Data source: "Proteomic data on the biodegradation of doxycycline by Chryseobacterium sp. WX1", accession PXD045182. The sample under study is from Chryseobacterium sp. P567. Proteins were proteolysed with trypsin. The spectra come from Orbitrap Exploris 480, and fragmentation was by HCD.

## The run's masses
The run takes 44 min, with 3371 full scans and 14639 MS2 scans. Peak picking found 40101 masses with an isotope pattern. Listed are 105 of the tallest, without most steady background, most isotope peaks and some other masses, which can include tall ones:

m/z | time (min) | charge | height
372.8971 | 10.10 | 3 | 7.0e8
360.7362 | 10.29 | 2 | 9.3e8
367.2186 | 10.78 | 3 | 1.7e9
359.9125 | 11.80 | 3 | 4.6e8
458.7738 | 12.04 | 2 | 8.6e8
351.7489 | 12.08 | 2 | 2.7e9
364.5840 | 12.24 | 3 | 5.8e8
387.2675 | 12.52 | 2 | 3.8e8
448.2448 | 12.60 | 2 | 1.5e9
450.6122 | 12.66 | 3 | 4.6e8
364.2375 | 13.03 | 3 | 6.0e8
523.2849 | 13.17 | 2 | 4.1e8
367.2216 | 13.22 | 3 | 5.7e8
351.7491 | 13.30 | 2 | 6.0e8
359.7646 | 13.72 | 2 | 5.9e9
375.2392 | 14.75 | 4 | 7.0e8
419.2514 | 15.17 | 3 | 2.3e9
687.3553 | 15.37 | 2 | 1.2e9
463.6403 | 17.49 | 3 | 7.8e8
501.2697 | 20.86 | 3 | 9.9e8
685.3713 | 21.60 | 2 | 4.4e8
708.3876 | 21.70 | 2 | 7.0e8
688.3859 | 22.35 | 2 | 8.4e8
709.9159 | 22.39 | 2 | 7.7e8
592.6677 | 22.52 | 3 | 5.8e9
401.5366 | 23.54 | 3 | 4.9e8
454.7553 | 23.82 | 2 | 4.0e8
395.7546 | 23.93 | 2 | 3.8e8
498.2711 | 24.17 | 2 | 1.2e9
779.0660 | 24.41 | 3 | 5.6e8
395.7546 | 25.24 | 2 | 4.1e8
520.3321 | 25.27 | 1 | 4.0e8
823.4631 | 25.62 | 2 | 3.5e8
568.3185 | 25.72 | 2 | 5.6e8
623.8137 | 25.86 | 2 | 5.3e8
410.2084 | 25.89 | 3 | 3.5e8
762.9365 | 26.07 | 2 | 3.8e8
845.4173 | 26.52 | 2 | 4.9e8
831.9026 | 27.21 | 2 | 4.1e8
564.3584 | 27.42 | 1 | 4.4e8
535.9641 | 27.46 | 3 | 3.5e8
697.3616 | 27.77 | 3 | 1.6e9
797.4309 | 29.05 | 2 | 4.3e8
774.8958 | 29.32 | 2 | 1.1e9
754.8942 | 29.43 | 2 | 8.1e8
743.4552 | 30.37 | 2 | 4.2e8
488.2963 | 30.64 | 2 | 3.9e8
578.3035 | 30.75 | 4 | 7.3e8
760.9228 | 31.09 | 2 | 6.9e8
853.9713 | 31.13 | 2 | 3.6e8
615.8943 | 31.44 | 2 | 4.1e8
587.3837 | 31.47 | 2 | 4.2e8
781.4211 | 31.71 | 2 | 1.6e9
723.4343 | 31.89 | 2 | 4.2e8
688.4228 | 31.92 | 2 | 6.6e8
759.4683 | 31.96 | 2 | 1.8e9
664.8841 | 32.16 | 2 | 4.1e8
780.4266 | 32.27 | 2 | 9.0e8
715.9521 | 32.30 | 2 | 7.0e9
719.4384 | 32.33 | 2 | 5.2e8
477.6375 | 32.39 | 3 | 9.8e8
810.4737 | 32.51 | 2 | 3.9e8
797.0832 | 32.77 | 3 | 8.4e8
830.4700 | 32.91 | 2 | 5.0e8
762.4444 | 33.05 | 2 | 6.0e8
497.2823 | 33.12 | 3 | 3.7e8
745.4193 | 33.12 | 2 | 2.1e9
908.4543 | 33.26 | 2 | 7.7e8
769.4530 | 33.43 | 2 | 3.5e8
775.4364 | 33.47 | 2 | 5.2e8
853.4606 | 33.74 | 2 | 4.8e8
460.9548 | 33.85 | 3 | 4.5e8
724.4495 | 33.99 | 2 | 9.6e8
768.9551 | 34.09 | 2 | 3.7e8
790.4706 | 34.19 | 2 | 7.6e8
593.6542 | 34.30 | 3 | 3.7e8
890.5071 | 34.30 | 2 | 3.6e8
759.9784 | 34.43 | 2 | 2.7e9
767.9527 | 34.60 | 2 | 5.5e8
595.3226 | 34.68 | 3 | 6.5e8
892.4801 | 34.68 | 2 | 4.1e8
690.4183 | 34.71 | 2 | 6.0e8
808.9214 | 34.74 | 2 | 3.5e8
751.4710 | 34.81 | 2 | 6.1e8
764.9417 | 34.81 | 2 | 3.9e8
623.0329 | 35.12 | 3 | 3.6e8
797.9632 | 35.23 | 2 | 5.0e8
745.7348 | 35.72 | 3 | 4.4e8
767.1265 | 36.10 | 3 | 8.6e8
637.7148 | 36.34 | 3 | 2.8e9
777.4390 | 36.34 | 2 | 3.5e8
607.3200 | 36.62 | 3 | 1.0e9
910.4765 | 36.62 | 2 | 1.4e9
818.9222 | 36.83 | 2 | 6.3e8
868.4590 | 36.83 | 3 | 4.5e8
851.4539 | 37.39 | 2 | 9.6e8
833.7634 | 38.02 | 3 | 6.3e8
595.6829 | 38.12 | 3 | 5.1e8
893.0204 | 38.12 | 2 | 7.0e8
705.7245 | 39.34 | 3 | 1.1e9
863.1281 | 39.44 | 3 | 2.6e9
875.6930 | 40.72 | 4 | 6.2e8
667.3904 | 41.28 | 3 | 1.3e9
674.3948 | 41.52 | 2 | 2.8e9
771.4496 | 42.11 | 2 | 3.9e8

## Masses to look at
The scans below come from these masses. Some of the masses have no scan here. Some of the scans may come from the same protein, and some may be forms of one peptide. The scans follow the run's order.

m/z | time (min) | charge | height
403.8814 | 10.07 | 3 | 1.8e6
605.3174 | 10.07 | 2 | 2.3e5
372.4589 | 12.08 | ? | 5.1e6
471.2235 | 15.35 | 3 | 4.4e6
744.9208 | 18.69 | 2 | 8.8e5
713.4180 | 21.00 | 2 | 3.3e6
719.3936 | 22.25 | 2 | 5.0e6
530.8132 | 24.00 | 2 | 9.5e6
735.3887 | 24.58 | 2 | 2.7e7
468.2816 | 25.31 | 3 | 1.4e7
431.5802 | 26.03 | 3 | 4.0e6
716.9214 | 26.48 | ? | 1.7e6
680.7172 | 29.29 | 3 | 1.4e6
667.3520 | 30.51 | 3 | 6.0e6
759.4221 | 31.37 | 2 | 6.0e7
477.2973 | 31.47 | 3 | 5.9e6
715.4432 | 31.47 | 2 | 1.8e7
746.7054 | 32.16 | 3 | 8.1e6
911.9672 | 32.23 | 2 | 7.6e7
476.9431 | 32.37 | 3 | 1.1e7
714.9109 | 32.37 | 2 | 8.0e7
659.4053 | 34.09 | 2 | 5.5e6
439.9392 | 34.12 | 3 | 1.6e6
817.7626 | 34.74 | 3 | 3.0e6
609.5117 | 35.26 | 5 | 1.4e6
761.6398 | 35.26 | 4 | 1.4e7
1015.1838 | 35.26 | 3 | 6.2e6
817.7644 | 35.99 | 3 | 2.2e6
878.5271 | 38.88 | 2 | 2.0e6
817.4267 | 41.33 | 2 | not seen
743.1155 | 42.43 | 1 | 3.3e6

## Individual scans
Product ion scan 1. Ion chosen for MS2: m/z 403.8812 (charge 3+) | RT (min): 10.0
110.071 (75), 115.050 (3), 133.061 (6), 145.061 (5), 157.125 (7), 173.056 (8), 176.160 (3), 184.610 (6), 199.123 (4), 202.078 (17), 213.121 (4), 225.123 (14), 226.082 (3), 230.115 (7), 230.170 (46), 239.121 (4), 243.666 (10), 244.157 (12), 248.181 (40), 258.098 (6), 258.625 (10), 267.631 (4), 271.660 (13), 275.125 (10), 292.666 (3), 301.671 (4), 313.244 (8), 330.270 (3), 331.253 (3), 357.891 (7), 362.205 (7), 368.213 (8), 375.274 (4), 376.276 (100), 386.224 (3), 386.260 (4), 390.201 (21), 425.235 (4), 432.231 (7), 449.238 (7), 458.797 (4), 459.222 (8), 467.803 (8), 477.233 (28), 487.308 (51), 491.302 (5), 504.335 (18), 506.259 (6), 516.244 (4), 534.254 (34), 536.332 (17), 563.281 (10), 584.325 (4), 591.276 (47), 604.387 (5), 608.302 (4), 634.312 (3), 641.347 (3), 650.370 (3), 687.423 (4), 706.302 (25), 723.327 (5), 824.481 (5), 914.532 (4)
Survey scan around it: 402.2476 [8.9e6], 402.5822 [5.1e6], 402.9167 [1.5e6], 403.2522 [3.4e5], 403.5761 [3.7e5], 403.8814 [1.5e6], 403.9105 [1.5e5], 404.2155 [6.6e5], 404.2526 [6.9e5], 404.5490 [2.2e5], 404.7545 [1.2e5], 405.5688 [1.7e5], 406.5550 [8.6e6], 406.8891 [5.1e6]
Interpreted peaks:
  376.276 y1
  504.335 y2
  390.201 b1
  477.233 b2
  534.254 b3
  591.276 b4
  706.302 b5
  487.308 y2-NH3
  244.157 y2-NH3++
  301.671 y3-NH3++
  459.222 b2-H2O
  516.244 b3-H2O
  362.205 a1
  449.238 a2
  506.259 a3
  563.281 a4
  115.050 internal GG
  145.061 internal SG
  173.056 internal GD
  230.170 intact tag
Assignment: [TMT6plex]-C[Carbamidomethyl]SGGDQK[TMT6plex]
Confidence: 99%

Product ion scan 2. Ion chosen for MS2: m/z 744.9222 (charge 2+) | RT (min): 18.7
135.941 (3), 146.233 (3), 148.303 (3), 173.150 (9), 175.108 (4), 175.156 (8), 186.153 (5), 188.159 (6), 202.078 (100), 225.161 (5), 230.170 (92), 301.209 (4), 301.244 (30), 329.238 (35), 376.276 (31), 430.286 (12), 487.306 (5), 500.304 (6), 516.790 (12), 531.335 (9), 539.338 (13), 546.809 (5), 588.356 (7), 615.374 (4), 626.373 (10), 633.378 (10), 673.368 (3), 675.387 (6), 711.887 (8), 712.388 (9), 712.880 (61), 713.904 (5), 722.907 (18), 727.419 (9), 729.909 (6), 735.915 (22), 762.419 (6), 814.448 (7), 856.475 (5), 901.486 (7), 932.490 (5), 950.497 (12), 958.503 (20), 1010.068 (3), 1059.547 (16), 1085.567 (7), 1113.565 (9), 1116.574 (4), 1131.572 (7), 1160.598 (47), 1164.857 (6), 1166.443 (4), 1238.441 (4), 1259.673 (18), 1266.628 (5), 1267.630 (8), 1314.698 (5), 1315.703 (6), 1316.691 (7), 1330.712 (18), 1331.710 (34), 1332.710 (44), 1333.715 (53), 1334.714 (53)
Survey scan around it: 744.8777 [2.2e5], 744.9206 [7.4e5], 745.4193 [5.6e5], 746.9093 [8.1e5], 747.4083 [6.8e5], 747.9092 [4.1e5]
Interpreted peaks:
  376.276 y1
  539.338 y2
  626.373 y3
  727.419 y4
  814.448 y5
  901.486 y6
  958.503 y7
  1059.547 y8
  1160.598 y9
  329.238 b1
  430.286 b2
  531.335 b3
  588.356 b4
  675.387 b5
  762.419 b6
  950.497 b8
  1113.565 b9
  932.490 b8-H2O
  301.244 a1
  1085.567 a9
  735.915 precursor-H2O++
  230.170 intact tag
Assignment: [TMT6plex]-VTTGSSTSYK[TMT6plex]
Confidence: 99%

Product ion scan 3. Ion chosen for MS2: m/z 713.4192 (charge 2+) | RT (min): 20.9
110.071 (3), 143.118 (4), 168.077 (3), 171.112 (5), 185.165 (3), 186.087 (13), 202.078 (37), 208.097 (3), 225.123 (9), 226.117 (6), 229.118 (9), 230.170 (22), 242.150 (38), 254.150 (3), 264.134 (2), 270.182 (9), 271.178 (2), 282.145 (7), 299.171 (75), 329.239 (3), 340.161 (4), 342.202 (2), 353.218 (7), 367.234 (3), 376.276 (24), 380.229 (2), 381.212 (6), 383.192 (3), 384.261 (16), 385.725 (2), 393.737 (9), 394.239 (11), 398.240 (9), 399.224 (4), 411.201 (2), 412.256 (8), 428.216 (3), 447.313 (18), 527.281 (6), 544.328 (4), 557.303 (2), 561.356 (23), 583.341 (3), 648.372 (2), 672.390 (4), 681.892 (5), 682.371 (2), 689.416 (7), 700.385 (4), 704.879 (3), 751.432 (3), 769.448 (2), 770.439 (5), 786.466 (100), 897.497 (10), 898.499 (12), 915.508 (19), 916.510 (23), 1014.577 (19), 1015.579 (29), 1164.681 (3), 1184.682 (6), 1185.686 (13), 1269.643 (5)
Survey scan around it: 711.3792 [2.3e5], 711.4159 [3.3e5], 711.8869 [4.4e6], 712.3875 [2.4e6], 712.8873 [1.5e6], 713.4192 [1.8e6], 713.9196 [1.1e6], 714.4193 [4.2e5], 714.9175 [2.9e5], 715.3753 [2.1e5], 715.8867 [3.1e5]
Interpreted peaks:
  376.276 y1
  447.313 y2
  561.356 y3
  689.416 y4
  786.466 y5
  393.737 y5++
  915.508 y6
  1014.577 y7
  1184.682 y9
  242.150 b2
  299.171 b3
  412.256 b4
  544.328 y3-NH3
  672.390 y4-NH3
  769.448 y5-NH3
  897.497 y6-H2O
  225.123 b2-NH3
  282.145 b3-NH3
  271.178 a3
  384.261 a4
  143.118 internal GI-CO
  171.112 internal GI
  186.087 internal QG
  226.117 internal PQ
  229.118 internal VE
  270.182 internal GIV
  340.161 internal PQN
  342.202 internal IVE
  398.240 internal QGIV
  399.224 internal GIVE
  411.201 internal PQNA
  230.170 intact tag
Assignment: IQGIVEPQNAK[TMT6plex]
Confidence: 99%

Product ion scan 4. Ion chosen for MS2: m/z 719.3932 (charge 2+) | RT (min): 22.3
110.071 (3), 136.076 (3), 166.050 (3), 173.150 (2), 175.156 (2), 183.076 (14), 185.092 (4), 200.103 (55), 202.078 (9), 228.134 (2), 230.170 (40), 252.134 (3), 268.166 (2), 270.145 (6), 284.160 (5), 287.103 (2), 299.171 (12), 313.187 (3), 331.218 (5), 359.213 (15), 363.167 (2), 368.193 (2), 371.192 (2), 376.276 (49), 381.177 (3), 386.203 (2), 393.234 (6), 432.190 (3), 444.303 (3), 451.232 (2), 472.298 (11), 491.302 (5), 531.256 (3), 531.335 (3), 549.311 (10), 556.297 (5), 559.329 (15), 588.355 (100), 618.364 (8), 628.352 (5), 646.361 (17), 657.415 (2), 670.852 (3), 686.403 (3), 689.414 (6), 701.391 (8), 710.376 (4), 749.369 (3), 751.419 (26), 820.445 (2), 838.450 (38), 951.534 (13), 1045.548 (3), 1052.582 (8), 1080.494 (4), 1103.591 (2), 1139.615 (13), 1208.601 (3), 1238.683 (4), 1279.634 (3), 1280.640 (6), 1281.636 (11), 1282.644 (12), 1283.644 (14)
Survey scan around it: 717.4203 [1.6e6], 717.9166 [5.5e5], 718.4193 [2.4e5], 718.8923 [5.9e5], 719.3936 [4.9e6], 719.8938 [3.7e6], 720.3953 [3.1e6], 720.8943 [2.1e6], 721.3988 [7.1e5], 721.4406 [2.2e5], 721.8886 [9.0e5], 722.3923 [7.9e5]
Interpreted peaks:
  376.276 y1
  491.302 y2
  588.355 y3
  751.419 y4
  838.450 y5
  951.534 y6
  1052.582 y7
  1139.615 y8
  1238.683 y9
  200.103 b2
  299.171 b3
  386.203 b4
  820.445 y5-H2O
  183.076 b2-NH3
  368.193 b4-H2O
  228.134 internal QV
  136.076 imm(Y)
  230.170 intact tag
Assignment: AQVSTLSYPDK[TMT6plex]
Confidence: 99%

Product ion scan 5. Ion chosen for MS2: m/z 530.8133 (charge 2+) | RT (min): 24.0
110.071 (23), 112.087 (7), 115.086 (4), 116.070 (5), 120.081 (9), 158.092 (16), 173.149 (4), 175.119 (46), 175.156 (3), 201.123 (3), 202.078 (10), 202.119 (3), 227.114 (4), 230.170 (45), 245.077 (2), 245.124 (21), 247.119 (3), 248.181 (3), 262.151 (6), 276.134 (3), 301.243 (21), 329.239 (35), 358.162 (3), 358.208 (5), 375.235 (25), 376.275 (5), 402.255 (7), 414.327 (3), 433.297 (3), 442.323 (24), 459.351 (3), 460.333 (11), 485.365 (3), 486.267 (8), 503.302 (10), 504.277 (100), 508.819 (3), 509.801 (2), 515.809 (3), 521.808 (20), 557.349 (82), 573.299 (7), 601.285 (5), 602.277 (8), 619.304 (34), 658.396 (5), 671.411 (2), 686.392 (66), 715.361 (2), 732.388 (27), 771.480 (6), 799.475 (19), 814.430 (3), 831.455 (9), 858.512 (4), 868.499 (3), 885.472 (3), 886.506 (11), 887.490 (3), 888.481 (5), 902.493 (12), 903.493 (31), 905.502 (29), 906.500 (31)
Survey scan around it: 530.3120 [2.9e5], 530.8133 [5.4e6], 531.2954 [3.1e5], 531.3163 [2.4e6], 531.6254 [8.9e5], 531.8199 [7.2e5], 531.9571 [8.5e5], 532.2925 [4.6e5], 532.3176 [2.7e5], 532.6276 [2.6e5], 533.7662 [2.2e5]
Interpreted peaks:
  175.119 y1
  262.151 y2
  375.235 y3
  504.277 y4
  619.304 y5
  732.388 y6
  329.239 b1
  442.323 b2
  557.349 b3
  686.392 b4
  799.475 b5
  886.506 b6
  158.092 y1-NH3
  245.124 y2-NH3
  358.208 y3-NH3
  486.267 y4-H2O
  602.277 y5-NH3
  715.361 y6-NH3
  868.499 b6-H2O
  301.243 a1
  414.327 a2
  658.396 a4
  771.480 a5
  858.512 a6
  521.808 precursor-H2O++
  201.123 internal LS
  245.077 internal N[Deamidated]E
  358.162 internal LN[Deamidated]E
  112.087 imm(R-NH3)
  230.170 intact tag
Assignment: [TMT6plex]-VLN[Deamidated]ELSR
Confidence: 99%

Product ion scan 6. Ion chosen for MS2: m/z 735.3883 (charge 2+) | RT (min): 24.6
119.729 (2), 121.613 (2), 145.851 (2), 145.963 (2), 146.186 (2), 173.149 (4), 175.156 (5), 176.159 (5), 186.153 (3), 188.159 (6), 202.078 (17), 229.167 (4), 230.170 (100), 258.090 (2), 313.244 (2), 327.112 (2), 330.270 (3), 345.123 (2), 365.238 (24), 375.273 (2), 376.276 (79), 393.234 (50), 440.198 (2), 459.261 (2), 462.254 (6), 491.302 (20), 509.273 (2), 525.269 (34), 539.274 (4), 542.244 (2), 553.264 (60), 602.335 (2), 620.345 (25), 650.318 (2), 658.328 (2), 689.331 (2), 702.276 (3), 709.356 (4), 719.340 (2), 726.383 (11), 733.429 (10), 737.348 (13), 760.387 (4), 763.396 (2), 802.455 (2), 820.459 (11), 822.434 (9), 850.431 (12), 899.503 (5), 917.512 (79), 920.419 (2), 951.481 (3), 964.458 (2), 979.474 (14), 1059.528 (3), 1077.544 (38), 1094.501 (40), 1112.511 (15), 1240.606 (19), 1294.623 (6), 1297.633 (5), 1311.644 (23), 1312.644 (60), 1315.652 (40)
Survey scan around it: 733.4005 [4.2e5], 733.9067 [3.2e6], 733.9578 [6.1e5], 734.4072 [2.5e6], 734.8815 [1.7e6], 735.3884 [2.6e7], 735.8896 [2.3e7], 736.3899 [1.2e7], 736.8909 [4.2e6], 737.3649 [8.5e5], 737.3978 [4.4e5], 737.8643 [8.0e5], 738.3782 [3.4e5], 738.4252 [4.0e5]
Interpreted peaks:
  376.276 y1
  491.302 y2
  620.345 y3
  733.429 y4
  820.459 y5
  917.512 y6
  459.261 y6++
  1077.544 y7
  539.274 y7++
  393.234 b1
  553.264 b2
  650.318 b3
  737.348 b4
  850.431 b5
  979.474 b6
  1094.501 b7
  602.335 y3-H2O
  802.455 y5-H2O
  899.503 y6-H2O
  1059.528 y7-H2O
  719.340 b4-H2O
  365.238 a1
  525.269 a2
  709.356 a4
  822.434 a5
  951.481 a6
  726.383 precursor-H2O++
  258.090 internal C[Carbamidomethyl]P
  327.112 internal C[Carbamidomethyl]PS-H2O
  345.123 internal C[Carbamidomethyl]PS
  542.244 internal PSIED
  230.170 intact tag
Assignment: [TMT6plex]-YC[Carbamidomethyl]PSIEDK[TMT6plex]
Confidence: 99%

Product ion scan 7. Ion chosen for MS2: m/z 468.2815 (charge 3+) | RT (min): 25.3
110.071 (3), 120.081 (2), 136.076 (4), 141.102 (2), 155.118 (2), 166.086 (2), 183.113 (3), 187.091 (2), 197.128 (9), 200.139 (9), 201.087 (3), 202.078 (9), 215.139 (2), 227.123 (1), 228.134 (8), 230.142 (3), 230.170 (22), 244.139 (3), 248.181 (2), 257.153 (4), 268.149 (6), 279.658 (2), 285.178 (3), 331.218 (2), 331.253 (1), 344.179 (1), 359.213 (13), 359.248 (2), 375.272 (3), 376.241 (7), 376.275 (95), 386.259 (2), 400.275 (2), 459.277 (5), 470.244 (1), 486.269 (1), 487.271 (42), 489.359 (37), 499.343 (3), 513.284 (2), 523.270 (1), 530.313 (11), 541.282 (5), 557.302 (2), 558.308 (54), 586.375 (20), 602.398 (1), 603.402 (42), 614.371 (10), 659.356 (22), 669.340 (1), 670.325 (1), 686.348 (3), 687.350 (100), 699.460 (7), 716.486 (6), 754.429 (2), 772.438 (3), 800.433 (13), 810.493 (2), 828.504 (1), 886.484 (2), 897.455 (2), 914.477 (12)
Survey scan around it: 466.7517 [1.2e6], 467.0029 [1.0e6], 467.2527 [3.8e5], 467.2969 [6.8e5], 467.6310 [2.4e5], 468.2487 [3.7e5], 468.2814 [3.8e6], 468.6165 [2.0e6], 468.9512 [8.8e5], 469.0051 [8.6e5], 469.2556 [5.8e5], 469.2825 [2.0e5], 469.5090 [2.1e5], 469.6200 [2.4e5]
Interpreted peaks:
  376.275 y1
  489.359 y2
  603.402 y3
  716.486 y4
  359.213 b1
  487.271 b2
  558.308 b3
  687.350 b4
  800.433 b5
  914.477 b6
  359.248 y1-NH3
  586.375 y3-NH3
  699.460 y4-NH3
  828.504 y5-NH3
  470.244 b2-NH3
  541.282 b3-NH3
  669.340 b4-H2O
  670.325 b4-NH3
  897.455 b6-NH3
  331.218 a1
  459.277 a2
  530.313 a3
  659.356 a4
  772.438 a5
  886.484 a6
  200.139 internal IN-CO
  201.087 internal AE
  228.134 internal IN
  230.170 intact tag
Assignment: [TMT6plex]-EQAEINIK[TMT6plex]
Confidence: 80%
Could also be: [TMT6plex]-EQAELNLK[TMT6plex] - 15%

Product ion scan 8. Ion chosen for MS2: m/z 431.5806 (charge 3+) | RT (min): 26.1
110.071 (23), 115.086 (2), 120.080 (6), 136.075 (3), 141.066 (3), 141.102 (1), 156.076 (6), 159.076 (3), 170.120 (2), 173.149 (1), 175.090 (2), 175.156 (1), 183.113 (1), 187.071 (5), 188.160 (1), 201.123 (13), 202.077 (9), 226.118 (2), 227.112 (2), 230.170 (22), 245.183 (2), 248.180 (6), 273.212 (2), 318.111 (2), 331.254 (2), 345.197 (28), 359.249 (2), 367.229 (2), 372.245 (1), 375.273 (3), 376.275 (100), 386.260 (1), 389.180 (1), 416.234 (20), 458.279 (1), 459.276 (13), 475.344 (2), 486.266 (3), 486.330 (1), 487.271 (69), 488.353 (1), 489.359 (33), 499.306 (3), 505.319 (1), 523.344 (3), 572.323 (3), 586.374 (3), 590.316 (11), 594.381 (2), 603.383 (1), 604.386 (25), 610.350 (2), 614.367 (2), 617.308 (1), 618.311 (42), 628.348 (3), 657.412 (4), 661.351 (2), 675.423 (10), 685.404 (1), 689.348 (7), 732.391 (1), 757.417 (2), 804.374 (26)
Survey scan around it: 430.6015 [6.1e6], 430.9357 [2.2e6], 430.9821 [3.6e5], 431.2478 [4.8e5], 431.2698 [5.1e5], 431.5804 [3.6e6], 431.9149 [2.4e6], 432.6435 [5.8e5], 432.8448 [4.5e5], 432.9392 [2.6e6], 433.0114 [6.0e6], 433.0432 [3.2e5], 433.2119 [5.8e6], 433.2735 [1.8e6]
Interpreted peaks:
  376.275 y1
  489.359 y2
  245.183 y2++
  604.386 y3
  675.423 y4
  345.197 b1
  416.234 b2
  487.271 b3
  618.311 b4
  689.348 b5
  804.374 b6
  359.249 y1-NH3
  586.374 y3-H2O
  657.412 y4-H2O
  459.276 a3
  590.316 a4
  661.351 a5
  159.076 internal AD-CO
  187.071 internal AD
  318.111 internal MAD
  230.170 intact tag
Assignment: [TMT6plex]-N[Deamidated]AAMADIK[TMT6plex]
Confidence: 99%

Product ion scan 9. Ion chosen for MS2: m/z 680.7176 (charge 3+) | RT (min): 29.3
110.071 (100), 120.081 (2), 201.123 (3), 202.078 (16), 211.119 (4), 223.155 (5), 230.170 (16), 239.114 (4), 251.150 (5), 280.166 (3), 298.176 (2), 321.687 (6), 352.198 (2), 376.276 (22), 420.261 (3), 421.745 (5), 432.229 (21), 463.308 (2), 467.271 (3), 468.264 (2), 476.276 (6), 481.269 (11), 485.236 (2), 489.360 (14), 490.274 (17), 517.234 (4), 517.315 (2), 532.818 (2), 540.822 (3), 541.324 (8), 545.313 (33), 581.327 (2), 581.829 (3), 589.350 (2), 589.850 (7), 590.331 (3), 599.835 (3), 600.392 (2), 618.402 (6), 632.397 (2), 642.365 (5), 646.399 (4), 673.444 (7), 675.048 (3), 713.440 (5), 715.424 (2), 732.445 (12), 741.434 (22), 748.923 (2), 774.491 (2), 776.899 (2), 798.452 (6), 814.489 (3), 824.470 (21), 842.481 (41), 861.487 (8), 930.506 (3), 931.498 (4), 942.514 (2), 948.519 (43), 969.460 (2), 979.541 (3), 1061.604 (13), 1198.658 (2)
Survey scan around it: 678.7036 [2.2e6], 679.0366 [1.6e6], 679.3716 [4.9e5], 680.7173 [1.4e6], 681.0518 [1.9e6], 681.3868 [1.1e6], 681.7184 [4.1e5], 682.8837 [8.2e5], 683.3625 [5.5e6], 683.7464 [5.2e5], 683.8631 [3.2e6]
Interpreted peaks:
  376.276 y1
  489.360 y2
  618.402 y3
  732.445 y4
  861.487 y5
  948.519 y6
  1061.604 y7
  1198.658 y8
  599.835 y8++
  545.313 b3
  642.365 b4
  741.434 b5
  842.481 b6
  979.541 b7
  490.274 b7++
  590.331 b9++
  600.392 y3-H2O
  715.424 y4-NH3
  930.506 y6-H2O
  931.498 y6-NH3
  824.470 b6-H2O
  481.269 b7-H2O++
  581.327 b9-H2O++
  517.315 a3
  713.440 a5
  814.489 a6
  675.048 precursor-NH3+++
  201.123 internal VT
  211.119 internal TH-CO
  223.155 internal HI-CO
  239.114 internal TH
  251.150 internal HI
  280.166 internal PVT-H2O
  298.176 internal PVT
  352.198 internal THI
  110.071 imm(H)
  230.170 intact tag
  581.829 b9-H2O++ 13C
Assignment: [TMT6plex]-TDVPVTHISENELK[TMT6plex]
Confidence: 99%

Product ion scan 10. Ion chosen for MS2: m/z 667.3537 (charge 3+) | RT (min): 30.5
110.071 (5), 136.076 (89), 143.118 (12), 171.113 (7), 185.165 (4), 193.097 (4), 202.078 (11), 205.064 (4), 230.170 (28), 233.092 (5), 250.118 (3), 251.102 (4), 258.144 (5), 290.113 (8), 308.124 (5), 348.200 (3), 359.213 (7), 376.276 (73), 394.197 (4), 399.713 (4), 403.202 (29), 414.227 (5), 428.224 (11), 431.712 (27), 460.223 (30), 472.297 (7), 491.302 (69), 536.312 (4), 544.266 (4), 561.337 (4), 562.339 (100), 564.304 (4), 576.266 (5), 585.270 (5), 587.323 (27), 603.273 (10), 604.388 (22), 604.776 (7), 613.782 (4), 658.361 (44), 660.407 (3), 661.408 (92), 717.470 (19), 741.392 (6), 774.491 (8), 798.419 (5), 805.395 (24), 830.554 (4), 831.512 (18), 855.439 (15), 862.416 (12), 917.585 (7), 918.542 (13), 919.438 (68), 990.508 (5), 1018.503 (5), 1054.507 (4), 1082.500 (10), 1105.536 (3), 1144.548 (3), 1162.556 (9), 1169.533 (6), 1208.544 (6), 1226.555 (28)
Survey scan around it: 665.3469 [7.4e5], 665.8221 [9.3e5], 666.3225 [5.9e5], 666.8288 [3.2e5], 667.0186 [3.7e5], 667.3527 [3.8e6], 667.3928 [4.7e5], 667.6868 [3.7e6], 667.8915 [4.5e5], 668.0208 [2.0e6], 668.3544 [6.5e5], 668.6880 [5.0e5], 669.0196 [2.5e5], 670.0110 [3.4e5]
Interpreted peaks:
  376.276 y1
  491.302 y2
  562.339 y3
  661.408 y4
  774.491 y5
  831.512 y6
  918.542 y7
  359.213 b1
  472.297 b2
  587.323 b3
  658.361 b4
  805.395 b5
  862.416 b6
  919.438 b7
  1082.500 b8
  1169.533 b9
  1226.555 b10
  741.392 b5-CH4SO
  798.419 b6-CH4SO
  855.439 b7-CH4SO
  1018.503 b8-CH4SO
  1105.536 b9-CH4SO
  1162.556 b10-CH4SO
  1208.544 b10-H2O
  1054.507 a8
  143.118 internal GI-CO
  171.113 internal GI
  205.064 internal M[Oxidation]G
  233.092 internal YS-H2O
  251.102 internal YS
  258.144 internal SGI
  290.113 internal GYS-H2O
  308.124 internal GYS
  136.076 imm(Y)
  230.170 intact tag
Assignment: [TMT6plex]-EIDAM[Oxidation]GGYSGIVADK[TMT6plex]
Confidence: 99%

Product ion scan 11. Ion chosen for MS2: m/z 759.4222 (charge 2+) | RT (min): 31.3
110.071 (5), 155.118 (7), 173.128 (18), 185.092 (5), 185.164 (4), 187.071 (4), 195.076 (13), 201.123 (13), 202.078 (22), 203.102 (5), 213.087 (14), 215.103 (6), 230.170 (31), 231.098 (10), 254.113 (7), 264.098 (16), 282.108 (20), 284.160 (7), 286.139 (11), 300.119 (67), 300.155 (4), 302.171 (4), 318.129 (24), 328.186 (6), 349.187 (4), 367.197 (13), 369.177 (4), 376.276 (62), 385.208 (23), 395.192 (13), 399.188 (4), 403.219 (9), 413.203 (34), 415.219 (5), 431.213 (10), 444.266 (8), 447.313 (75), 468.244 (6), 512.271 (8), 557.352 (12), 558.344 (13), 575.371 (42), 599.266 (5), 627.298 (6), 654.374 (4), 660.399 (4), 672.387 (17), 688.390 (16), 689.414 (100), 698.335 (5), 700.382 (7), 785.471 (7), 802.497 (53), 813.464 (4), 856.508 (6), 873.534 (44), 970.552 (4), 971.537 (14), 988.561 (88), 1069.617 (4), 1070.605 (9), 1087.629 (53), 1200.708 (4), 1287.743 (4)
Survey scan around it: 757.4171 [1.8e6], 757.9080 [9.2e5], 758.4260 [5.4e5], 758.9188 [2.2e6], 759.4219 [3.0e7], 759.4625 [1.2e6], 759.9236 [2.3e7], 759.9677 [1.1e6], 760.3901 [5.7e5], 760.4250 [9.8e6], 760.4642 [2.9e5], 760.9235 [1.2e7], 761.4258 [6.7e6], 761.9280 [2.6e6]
Interpreted peaks:
  376.276 y1
  447.313 y2
  575.371 y3
  689.414 y4
  802.497 y5
  873.534 y6
  988.561 y7
  1087.629 y8
  1200.708 y9
  1287.743 y10
  231.098 b2
  318.129 b3
  431.213 b4
  558.344 y3-NH3
  672.387 y4-NH3
  785.471 y5-NH3
  856.508 y6-NH3
  970.552 y7-H2O
  971.537 y7-NH3
  1069.617 y8-H2O
  1070.605 y8-NH3
  213.087 b2-H2O
  300.119 b3-H2O
  413.203 b4-H2O
  512.271 b5-H2O
  627.298 b6-H2O
  698.335 b7-H2O
  203.102 a2
  403.219 a4
  173.128 internal SI-CO
  187.071 internal DA
  201.123 internal SI
  215.103 internal VD
  284.160 internal TSI-H2O
  286.139 internal VDA
  300.155 internal DAL
  302.171 internal TSI
  328.186 internal IVD
  415.219 internal SIVD
  230.170 intact tag
Assignment: ETSIVDALNQAK[TMT6plex]
Confidence: 99%

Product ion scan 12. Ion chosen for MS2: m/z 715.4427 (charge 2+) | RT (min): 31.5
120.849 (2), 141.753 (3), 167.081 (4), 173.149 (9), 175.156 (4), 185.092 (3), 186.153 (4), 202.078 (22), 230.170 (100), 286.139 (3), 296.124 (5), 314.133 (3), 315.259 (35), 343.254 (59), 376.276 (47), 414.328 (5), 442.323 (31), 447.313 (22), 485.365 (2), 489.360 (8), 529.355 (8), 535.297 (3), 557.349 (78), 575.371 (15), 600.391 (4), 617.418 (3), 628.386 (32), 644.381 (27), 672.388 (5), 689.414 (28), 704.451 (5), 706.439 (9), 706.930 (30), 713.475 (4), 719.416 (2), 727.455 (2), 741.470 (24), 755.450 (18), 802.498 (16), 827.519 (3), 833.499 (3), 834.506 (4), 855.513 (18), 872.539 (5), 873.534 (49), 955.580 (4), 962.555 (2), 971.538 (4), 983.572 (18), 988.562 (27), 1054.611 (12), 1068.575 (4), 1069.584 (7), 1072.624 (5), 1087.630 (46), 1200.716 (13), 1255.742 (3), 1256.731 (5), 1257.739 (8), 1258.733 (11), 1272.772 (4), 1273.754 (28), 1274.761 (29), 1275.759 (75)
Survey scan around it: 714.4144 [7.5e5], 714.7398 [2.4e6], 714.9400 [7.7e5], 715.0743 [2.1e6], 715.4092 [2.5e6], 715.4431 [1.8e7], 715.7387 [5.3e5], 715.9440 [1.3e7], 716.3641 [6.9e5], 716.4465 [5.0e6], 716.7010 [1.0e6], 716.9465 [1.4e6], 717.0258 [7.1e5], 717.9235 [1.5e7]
Relative to scan 11, the neutral mass is about 87.96 Da lighter. The peaks in common include scan 11's y1, y2, y3, y4, y5, y6, y7 and y8. Shifted by that mass: scan 11's b4 to 343.254 (b1 here).
Interpreted peaks:
  376.276 y1
  447.313 y2
  575.371 y3
  689.414 y4
  802.498 y5
  873.534 y6
  988.562 y7
  1087.630 y8
  343.254 b1
  442.323 b2
  557.349 b3
  628.386 b4
  741.470 b5
  855.513 b6
  983.572 b7
  1054.611 b8
  672.388 y4-NH3
  971.538 y7-NH3
  315.259 a1
  414.328 a2
  529.355 a3
  600.391 a4
  713.475 a5
  827.519 a6
  955.580 a7
  706.439 precursor-H2O++
  706.930 precursor-NH3++
  286.139 internal VDA
  230.170 intact tag
Assignment: [TMT6plex]-IVDALNQAK[TMT6plex]
Confidence: 99%

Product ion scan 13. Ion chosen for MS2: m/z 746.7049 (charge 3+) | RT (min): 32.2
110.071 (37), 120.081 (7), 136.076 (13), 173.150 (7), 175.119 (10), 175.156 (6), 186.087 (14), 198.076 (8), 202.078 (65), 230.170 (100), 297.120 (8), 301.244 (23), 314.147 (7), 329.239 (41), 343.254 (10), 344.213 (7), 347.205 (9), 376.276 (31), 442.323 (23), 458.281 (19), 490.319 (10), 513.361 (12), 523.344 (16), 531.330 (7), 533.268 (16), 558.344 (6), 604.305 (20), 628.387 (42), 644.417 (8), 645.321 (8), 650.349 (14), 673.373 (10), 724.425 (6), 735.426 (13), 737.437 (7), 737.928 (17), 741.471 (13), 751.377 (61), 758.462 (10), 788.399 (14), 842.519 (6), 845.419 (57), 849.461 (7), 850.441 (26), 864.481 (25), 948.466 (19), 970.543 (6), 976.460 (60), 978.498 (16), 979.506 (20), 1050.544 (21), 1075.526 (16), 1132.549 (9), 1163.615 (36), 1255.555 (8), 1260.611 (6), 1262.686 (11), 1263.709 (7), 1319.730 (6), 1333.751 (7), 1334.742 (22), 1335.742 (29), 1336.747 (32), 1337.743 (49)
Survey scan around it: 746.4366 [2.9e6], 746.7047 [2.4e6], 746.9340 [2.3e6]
Interpreted peaks:
  175.119 y1
  347.205 y3
  533.268 y5
  604.305 y6
  751.377 y7
  850.441 y8
  978.498 y9
  344.213 b1
  558.344 b3
  673.373 b4
  788.399 b5
  845.419 b6
  976.460 b7
  1075.526 b8
  1132.549 b9
  1260.611 b10
  948.466 a7
  314.147 internal GQQ
  120.081 imm(F)
  230.170 intact tag
  979.506 y9 13C
Assignment: [TMT6plex]-NLTDDGMVGQQVFAGEATR
Confidence: 99%

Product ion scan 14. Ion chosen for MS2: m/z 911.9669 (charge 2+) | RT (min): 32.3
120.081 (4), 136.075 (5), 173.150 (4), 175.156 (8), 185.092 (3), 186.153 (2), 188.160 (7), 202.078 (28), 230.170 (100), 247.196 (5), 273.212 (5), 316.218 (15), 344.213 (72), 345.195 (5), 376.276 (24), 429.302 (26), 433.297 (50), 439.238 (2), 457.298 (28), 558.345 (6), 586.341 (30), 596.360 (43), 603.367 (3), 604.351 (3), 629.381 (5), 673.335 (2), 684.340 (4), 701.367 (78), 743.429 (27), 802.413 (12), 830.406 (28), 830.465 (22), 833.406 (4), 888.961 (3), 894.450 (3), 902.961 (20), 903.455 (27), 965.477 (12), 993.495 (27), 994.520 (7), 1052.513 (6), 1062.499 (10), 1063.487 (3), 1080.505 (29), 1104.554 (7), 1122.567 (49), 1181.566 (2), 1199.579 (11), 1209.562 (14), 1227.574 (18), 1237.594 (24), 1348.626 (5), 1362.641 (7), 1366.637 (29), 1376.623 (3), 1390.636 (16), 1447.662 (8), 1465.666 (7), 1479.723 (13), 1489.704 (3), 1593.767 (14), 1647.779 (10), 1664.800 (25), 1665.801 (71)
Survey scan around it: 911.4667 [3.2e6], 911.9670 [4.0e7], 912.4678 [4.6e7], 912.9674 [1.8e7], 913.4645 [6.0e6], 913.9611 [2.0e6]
Interpreted peaks:
  376.276 y1
  433.297 y2
  596.360 y3
  743.429 y4
  830.465 y5
  1122.567 y7
  1237.594 y8
  1366.637 y9
  1479.723 y10
  344.213 b1
  457.298 b2
  586.341 b3
  701.367 b4
  830.406 b5
  1080.505 b7
  1227.574 b8
  1390.636 b9
  1447.662 b10
  1104.554 y7-H2O
  1348.626 y9-H2O
  684.340 b4-NH3
  1062.499 b7-H2O
  1063.487 b7-NH3
  1209.562 b8-H2O
  316.218 a1
  429.302 a2
  558.345 a3
  802.413 a5
  1052.513 a7
  1199.579 a8
  1362.641 a9
  902.961 precursor-H2O++
  903.455 precursor-NH3++
  120.081 imm(F)
  136.075 imm(Y)
  230.170 intact tag
Assignment: [TMT6plex]-NIEDEYSFYGK[TMT6plex]
Confidence: 99%

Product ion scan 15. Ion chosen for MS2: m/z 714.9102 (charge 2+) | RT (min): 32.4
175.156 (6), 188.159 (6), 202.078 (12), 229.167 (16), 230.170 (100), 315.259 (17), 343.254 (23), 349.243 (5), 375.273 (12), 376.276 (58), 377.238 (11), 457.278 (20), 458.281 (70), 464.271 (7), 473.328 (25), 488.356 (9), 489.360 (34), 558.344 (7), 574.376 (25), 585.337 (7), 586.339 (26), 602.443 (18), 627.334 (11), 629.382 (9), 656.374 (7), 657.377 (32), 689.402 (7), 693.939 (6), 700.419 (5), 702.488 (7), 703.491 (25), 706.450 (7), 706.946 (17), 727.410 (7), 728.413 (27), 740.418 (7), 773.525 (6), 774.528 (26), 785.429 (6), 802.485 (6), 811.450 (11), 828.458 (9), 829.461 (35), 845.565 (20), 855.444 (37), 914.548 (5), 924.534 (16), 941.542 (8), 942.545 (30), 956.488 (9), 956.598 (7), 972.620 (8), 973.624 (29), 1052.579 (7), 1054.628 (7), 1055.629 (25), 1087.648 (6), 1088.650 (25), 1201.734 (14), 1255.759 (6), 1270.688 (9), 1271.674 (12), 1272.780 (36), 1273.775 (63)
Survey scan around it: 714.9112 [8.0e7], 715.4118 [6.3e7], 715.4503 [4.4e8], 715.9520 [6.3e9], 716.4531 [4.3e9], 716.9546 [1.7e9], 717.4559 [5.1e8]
Interpreted peaks:
  376.276 y1
  473.328 y2
  574.376 y3
  689.402 y4
  802.485 y5
  1052.579 y7
  377.238 b1
  464.271 b2
  627.334 b3
  740.418 b4
  855.444 b5
  956.488 b6
  349.243 a1
  230.170 intact tag
Assignment: [TMT6plex]-FSYLDTPK[TMT6plex]
Confidence: 99%

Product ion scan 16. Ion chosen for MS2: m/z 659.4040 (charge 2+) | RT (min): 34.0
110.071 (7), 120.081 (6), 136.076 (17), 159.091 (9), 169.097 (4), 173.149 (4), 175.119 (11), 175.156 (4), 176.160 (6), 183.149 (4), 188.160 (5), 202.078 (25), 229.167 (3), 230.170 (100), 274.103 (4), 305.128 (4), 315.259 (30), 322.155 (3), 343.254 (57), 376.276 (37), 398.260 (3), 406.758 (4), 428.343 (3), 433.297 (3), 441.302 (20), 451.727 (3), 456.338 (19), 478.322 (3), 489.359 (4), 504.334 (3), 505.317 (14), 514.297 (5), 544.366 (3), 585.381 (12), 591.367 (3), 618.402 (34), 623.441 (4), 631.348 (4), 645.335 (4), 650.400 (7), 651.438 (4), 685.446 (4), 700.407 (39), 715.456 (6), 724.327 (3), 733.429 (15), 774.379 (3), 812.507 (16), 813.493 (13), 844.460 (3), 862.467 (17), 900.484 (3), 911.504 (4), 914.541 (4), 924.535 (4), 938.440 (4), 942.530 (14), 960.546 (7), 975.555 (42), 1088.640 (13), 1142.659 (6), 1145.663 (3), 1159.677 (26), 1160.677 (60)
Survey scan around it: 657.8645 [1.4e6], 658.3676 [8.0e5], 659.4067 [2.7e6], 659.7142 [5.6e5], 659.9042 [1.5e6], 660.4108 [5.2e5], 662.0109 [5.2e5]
Interpreted peaks:
  376.276 y1
  505.317 y2
  618.402 y3
  733.429 y4
  862.467 y5
  975.555 y6
  343.254 b1
  456.338 b2
  585.381 b3
  700.407 b4
  813.493 b5
  942.530 b6
  844.460 y5-H2O
  315.259 a1
  428.343 a2
  914.541 a6
  650.400 precursor-H2O++
  230.170 intact tag
Assignment: [TMT6plex]-IIEDLEK[TMT6plex]
Confidence: 98%

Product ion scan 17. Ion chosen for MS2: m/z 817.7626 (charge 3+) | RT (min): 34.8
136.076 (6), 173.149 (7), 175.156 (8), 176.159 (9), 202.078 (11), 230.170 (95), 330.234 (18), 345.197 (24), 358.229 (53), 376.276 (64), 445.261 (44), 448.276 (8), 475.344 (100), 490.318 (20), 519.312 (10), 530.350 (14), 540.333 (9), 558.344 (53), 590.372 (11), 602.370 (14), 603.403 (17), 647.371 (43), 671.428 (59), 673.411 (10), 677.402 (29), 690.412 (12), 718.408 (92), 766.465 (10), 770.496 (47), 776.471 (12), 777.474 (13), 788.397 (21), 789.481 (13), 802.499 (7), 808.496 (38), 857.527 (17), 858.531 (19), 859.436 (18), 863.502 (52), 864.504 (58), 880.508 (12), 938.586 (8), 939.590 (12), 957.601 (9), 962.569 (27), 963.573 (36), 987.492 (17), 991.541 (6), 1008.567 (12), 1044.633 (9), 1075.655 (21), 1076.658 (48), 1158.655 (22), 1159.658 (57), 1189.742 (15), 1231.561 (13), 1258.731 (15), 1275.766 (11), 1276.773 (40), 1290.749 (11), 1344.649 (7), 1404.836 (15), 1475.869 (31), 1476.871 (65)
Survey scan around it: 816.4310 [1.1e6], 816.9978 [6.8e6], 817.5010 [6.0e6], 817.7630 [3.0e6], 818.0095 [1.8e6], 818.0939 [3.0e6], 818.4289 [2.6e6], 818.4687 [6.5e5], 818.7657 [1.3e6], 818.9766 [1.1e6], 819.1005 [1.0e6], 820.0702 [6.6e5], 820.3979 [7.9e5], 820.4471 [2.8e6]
Interpreted peaks:
  376.276 y1
  490.318 y2
  603.403 y3
  766.465 y4
  880.508 y5
  1008.567 y6
  788.397 b5
  859.436 b6
  987.492 b7
  1231.561 b9
  1344.649 b10
  991.541 y6-NH3
  136.076 imm(Y)
  230.170 intact tag
Assignment: [TMT6plex]-LDNSEAQN[Deamidated]ELVQNYLNK[TMT6plex]
Confidence: 85%

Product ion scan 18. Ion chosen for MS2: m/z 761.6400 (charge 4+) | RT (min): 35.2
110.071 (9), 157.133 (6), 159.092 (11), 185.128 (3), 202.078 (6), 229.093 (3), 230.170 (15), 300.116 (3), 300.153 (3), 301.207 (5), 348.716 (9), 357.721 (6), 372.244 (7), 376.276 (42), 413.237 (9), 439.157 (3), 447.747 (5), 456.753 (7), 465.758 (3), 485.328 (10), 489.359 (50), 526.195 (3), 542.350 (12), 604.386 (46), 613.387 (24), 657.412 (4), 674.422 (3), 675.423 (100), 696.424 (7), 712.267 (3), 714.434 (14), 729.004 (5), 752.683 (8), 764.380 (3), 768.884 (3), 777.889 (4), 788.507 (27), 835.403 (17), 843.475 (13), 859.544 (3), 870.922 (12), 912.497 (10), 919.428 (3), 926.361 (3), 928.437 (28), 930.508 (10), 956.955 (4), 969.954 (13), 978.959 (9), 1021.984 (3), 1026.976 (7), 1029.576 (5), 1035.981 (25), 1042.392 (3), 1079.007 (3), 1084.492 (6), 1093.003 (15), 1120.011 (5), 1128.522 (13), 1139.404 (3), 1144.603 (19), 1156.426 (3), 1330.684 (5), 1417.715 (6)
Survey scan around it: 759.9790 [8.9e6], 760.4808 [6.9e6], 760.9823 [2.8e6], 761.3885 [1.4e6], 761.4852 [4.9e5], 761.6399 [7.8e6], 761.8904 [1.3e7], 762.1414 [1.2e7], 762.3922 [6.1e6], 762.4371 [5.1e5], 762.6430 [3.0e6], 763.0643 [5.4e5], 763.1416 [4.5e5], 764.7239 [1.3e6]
Interpreted peaks:
  376.276 y1
  489.359 y2
  604.386 y3
  675.423 y4
  788.507 y5
  859.544 y6
  301.207 b1
  372.244 b2
  485.328 b3
  542.350 b4
  613.387 b5
  714.434 b6
  843.475 b7
  930.508 b8
  1029.576 b9
  1144.603 b10
  1330.684 b11
  1417.715 b12
  777.889 b13++
  835.403 b14++
  870.922 b15++
  928.437 b16++
  978.959 b17++
  1035.981 b18++
  1093.003 b19++
  1128.522 b20++
  657.412 y4-H2O
  696.424 b6-H2O
  912.497 b8-H2O
  768.884 b13-H2O++
  919.428 b16-H2O++
  969.954 b17-H2O++
  1026.976 b18-H2O++
  1084.492 b19-NH3++
  1120.011 b20-NH3++
  157.133 internal AL-CO
  185.128 internal AL
  229.093 internal NN
  300.153 internal IAD
  413.237 internal IADL
  439.157 internal HDAD
  110.071 imm(H)
  159.092 imm(W)
  230.170 intact tag
Assignment: [TMT6plex]-AALGATESVDWSHDADTNNAIADLK[TMT6plex]
Confidence: 99%

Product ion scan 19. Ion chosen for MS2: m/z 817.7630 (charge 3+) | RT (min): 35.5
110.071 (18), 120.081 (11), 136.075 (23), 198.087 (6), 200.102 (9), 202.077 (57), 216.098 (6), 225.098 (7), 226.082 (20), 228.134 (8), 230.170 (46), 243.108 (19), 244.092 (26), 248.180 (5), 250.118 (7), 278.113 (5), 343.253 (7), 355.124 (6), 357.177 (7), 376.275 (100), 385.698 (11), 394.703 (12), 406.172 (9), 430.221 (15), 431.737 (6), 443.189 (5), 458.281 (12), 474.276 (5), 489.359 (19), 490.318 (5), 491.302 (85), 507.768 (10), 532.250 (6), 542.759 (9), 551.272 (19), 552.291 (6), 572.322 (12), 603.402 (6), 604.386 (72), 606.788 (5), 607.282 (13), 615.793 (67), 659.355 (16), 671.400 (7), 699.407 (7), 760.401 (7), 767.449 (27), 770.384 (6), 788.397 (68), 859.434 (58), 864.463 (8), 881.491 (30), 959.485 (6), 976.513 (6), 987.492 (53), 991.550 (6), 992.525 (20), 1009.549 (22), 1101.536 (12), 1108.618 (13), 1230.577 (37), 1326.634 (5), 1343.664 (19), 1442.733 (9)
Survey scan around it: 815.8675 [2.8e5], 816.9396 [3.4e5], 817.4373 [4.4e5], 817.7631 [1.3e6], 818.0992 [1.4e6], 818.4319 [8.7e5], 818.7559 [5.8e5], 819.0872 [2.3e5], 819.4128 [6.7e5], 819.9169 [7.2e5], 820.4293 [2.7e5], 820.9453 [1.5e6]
The same precursor as scan 17. A modification may sit on another residue here, which would move the fragments between the two sites. Shared peaks include that scan's b5, b6, b7 and y1.
Interpreted peaks:
  376.275 y1
  491.302 y2
  604.386 y3
  767.449 y4
  881.491 y5
  1009.549 y6
  1108.618 y7
  343.253 b1
  458.281 b2
  572.322 b3
  659.355 b4
  788.397 b5
  859.434 b6
  987.492 b7
  1101.536 b8
  1230.577 b9
  1343.664 b10
  1442.733 b11
  474.276 y2-NH3
  864.463 y5-NH3
  992.525 y6-NH3
  770.384 b5-H2O
  1326.634 b10-NH3
  760.401 a5
  200.102 internal AQ
  216.098 internal NE-CO
  226.082 internal NE-H2O
  228.134 internal VQ
  243.108 internal QN
  244.092 internal NE
  250.118 internal NY-CO
  278.113 internal NY
  357.177 internal NEL
  406.172 internal QNY
  443.189 internal EAQN
  136.075 imm(Y)
  230.170 intact tag
Assignment: [TMT6plex]-LDNSEAQNELVQNYLN[Deamidated]K[TMT6plex]
Confidence: 99%

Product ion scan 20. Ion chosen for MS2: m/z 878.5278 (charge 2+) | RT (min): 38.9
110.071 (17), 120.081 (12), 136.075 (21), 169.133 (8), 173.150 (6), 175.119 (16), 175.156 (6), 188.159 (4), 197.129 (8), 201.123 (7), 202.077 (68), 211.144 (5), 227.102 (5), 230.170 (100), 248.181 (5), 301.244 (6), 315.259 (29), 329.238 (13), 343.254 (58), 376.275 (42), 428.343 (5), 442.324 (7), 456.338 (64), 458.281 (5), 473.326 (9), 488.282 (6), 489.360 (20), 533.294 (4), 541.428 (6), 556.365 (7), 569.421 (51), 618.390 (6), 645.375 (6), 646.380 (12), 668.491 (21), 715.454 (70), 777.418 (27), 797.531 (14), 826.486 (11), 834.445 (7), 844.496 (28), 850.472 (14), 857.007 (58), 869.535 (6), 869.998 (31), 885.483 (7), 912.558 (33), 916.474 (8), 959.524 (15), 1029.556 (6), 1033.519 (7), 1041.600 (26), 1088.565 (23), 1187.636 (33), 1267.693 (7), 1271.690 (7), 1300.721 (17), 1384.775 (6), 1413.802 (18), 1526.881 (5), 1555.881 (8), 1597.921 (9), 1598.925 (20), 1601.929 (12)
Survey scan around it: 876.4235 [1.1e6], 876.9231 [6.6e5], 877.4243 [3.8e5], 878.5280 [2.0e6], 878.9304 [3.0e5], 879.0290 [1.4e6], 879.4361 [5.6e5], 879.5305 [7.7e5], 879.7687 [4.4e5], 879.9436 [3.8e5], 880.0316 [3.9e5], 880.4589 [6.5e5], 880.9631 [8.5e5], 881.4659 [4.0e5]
Interpreted peaks:
  376.275 y1
  489.360 y2
  715.454 y4
  844.496 y5
  959.524 y6
  1088.565 y7
  1187.636 y8
  1300.721 y9
  1413.802 y10
  343.254 b1
  456.338 b2
  569.421 b3
  668.491 b4
  797.531 b5
  912.558 b6
  1041.600 b7
  1267.693 b9
  826.486 y5-H2O
  315.259 a1
  428.343 a2
  541.428 a3
  227.102 internal EP
  230.170 intact tag
Assignment: [TMT6plex]-ILIVEDEPELK[TMT6plex]
Confidence: 99%

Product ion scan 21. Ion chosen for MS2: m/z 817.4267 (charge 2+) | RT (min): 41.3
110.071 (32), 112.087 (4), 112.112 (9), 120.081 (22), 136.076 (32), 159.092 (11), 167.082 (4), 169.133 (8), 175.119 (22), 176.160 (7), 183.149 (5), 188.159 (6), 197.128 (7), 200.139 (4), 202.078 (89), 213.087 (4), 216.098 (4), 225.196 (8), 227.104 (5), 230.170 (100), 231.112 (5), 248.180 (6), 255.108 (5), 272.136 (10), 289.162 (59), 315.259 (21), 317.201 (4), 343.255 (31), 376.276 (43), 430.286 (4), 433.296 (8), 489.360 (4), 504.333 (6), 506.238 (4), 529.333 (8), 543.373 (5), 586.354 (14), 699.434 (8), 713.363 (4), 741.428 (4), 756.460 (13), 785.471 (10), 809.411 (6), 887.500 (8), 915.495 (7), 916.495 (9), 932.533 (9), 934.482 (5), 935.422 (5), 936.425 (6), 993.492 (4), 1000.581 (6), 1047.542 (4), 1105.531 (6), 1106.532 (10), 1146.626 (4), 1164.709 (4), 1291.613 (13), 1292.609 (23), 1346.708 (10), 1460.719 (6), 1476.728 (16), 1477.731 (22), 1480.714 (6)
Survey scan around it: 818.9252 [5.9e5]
Interpreted peaks:
  175.119 y1
  289.162 y2
  935.422 y8
  1105.531 y10
  1291.613 y11
  343.255 b1
  529.333 b2
  586.354 b3
  699.434 b4
  756.460 b5
  887.500 b6
  1000.581 b7
  272.136 y2-NH3
  315.259 a1
  112.087 imm(R-NH3)
  159.092 imm(W)
  230.170 intact tag
  936.425 y8 13C
Assignment: [TMT6plex]-IWGIGMLETDNR
Confidence: 90%

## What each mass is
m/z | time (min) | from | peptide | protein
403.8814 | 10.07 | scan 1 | [TMT6plex]-C[Carbamidomethyl]SGGDQK[TMT6plex] | menB
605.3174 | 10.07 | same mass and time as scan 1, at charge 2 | [TMT6plex]-C[Carbamidomethyl]SGGDQK[TMT6plex] | menB
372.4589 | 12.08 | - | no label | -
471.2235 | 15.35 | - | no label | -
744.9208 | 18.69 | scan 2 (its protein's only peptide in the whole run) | [TMT6plex]-VTTGSSTSYK[TMT6plex] | YD repeat-containing protein (A0A411DRW4) (rests on one peptide)
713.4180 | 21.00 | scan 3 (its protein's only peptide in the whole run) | IQGIVEPQNAK[TMT6plex] | Lipocalin-like domain-containing protein (A0A411DHZ4) (rests on one peptide)
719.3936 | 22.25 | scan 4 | AQVSTLSYPDK[TMT6plex] | Efflux RND transporter periplasmic adaptor subunit (A0A411DI33)
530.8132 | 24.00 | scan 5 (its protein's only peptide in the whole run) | [TMT6plex]-VLN[Deamidated]ELSR | DUF4136 domain-containing protein (A0A1Z3W945) (rests on one peptide)
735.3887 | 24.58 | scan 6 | [TMT6plex]-YC[Carbamidomethyl]PSIEDK[TMT6plex] | mnmG
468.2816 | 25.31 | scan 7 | [TMT6plex]-EQAEINIK[TMT6plex] (I or L uncertain) | mnmG
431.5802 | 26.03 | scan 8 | [TMT6plex]-N[Deamidated]AAMADIK[TMT6plex] | atpF
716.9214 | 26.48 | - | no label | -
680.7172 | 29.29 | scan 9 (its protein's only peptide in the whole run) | [TMT6plex]-TDVPVTHISENELK[TMT6plex] | RNA methyltransferase (A0A411DTJ9) (rests on one peptide)
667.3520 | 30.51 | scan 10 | [TMT6plex]-EIDAM[Oxidation]GGYSGIVADK[TMT6plex] | mnmG
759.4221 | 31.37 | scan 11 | ETSIVDALNQAK[TMT6plex] | atpF
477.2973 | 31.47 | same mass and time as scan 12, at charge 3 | [TMT6plex]-IVDALNQAK[TMT6plex] | atpF
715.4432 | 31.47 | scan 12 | [TMT6plex]-IVDALNQAK[TMT6plex] | atpF
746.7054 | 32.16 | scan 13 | [TMT6plex]-NLTDDGMVGQQVFAGEATR | menB
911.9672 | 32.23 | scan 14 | [TMT6plex]-NIEDEYSFYGK[TMT6plex] | Efflux RND transporter periplasmic adaptor subunit (A0A411DI33)
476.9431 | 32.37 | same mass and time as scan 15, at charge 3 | [TMT6plex]-FSYLDTPK[TMT6plex] | mnmG
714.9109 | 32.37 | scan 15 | [TMT6plex]-FSYLDTPK[TMT6plex] | mnmG
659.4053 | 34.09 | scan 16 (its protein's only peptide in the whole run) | [TMT6plex]-IIEDLEK[TMT6plex] | DUF5683 domain-containing protein (A0A411DQY9) (rests on one peptide)
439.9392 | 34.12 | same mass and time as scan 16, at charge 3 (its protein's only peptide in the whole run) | [TMT6plex]-IIEDLEK[TMT6plex] | DUF5683 domain-containing protein (A0A411DQY9) (rests on one peptide)
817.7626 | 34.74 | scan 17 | [TMT6plex]-LDNSEAQN[Deamidated]ELVQNYLNK[TMT6plex] | atpF
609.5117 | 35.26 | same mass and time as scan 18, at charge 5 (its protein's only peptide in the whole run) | [TMT6plex]-AALGATESVDWSHDADTNNAIADLK[TMT6plex] | TrmH family RNA methyltransferase (A0A411DRW7) (rests on one peptide)
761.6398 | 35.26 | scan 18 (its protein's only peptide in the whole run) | [TMT6plex]-AALGATESVDWSHDADTNNAIADLK[TMT6plex] | TrmH family RNA methyltransferase (A0A411DRW7) (rests on one peptide)
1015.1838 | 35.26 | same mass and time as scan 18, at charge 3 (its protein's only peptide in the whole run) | [TMT6plex]-AALGATESVDWSHDADTNNAIADLK[TMT6plex] | TrmH family RNA methyltransferase (A0A411DRW7) (rests on one peptide)
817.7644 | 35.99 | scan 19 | [TMT6plex]-LDNSEAQNELVQNYLN[Deamidated]K[TMT6plex] | atpF
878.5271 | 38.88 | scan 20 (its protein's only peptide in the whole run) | [TMT6plex]-ILIVEDEPELK[TMT6plex] | DNA-binding response regulator (A0AAD0YUQ9) (rests on one peptide)
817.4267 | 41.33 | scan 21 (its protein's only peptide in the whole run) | [TMT6plex]-IWGIGMLETDNR | NADAR family protein (A0A411DS55) (rests on one peptide)
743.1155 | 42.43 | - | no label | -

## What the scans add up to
- Scans 1 and 13: 2 peptides of 1,4-dihydroxy-2-naphthoyl-CoA synthase (menB, A0A1Z3W0P2, Chryseobacterium indologenes). These scans cover residues 76-82 and 230-248 of its 278 residues.
- Scans 4 and 14: 2 peptides of Efflux RND transporter periplasmic adaptor subunit (EU348_02270, A0A411DI33, Chryseobacterium indologenes). These scans cover residues 51-61 and 233-243 of its 361 residues.
- Scans 6, 7, 10 and 15: 4 peptides of tRNA uridine 5-carboxymethylaminomethyl modification enzyme MnmG (mnmG, A0A411DS71, Chryseobacterium indologenes). These scans cover residues 61-75, 226-233, 274-281 and 539-546 of its 620 residues.
- Scans 8, 11, 12, 17 and 19: 4 peptides of ATP synthase subunit b (atpF, A0A411DIA0, Chryseobacterium indologenes). These scans cover residues 42-53, 119-126 and 145-161 of its 165 residues.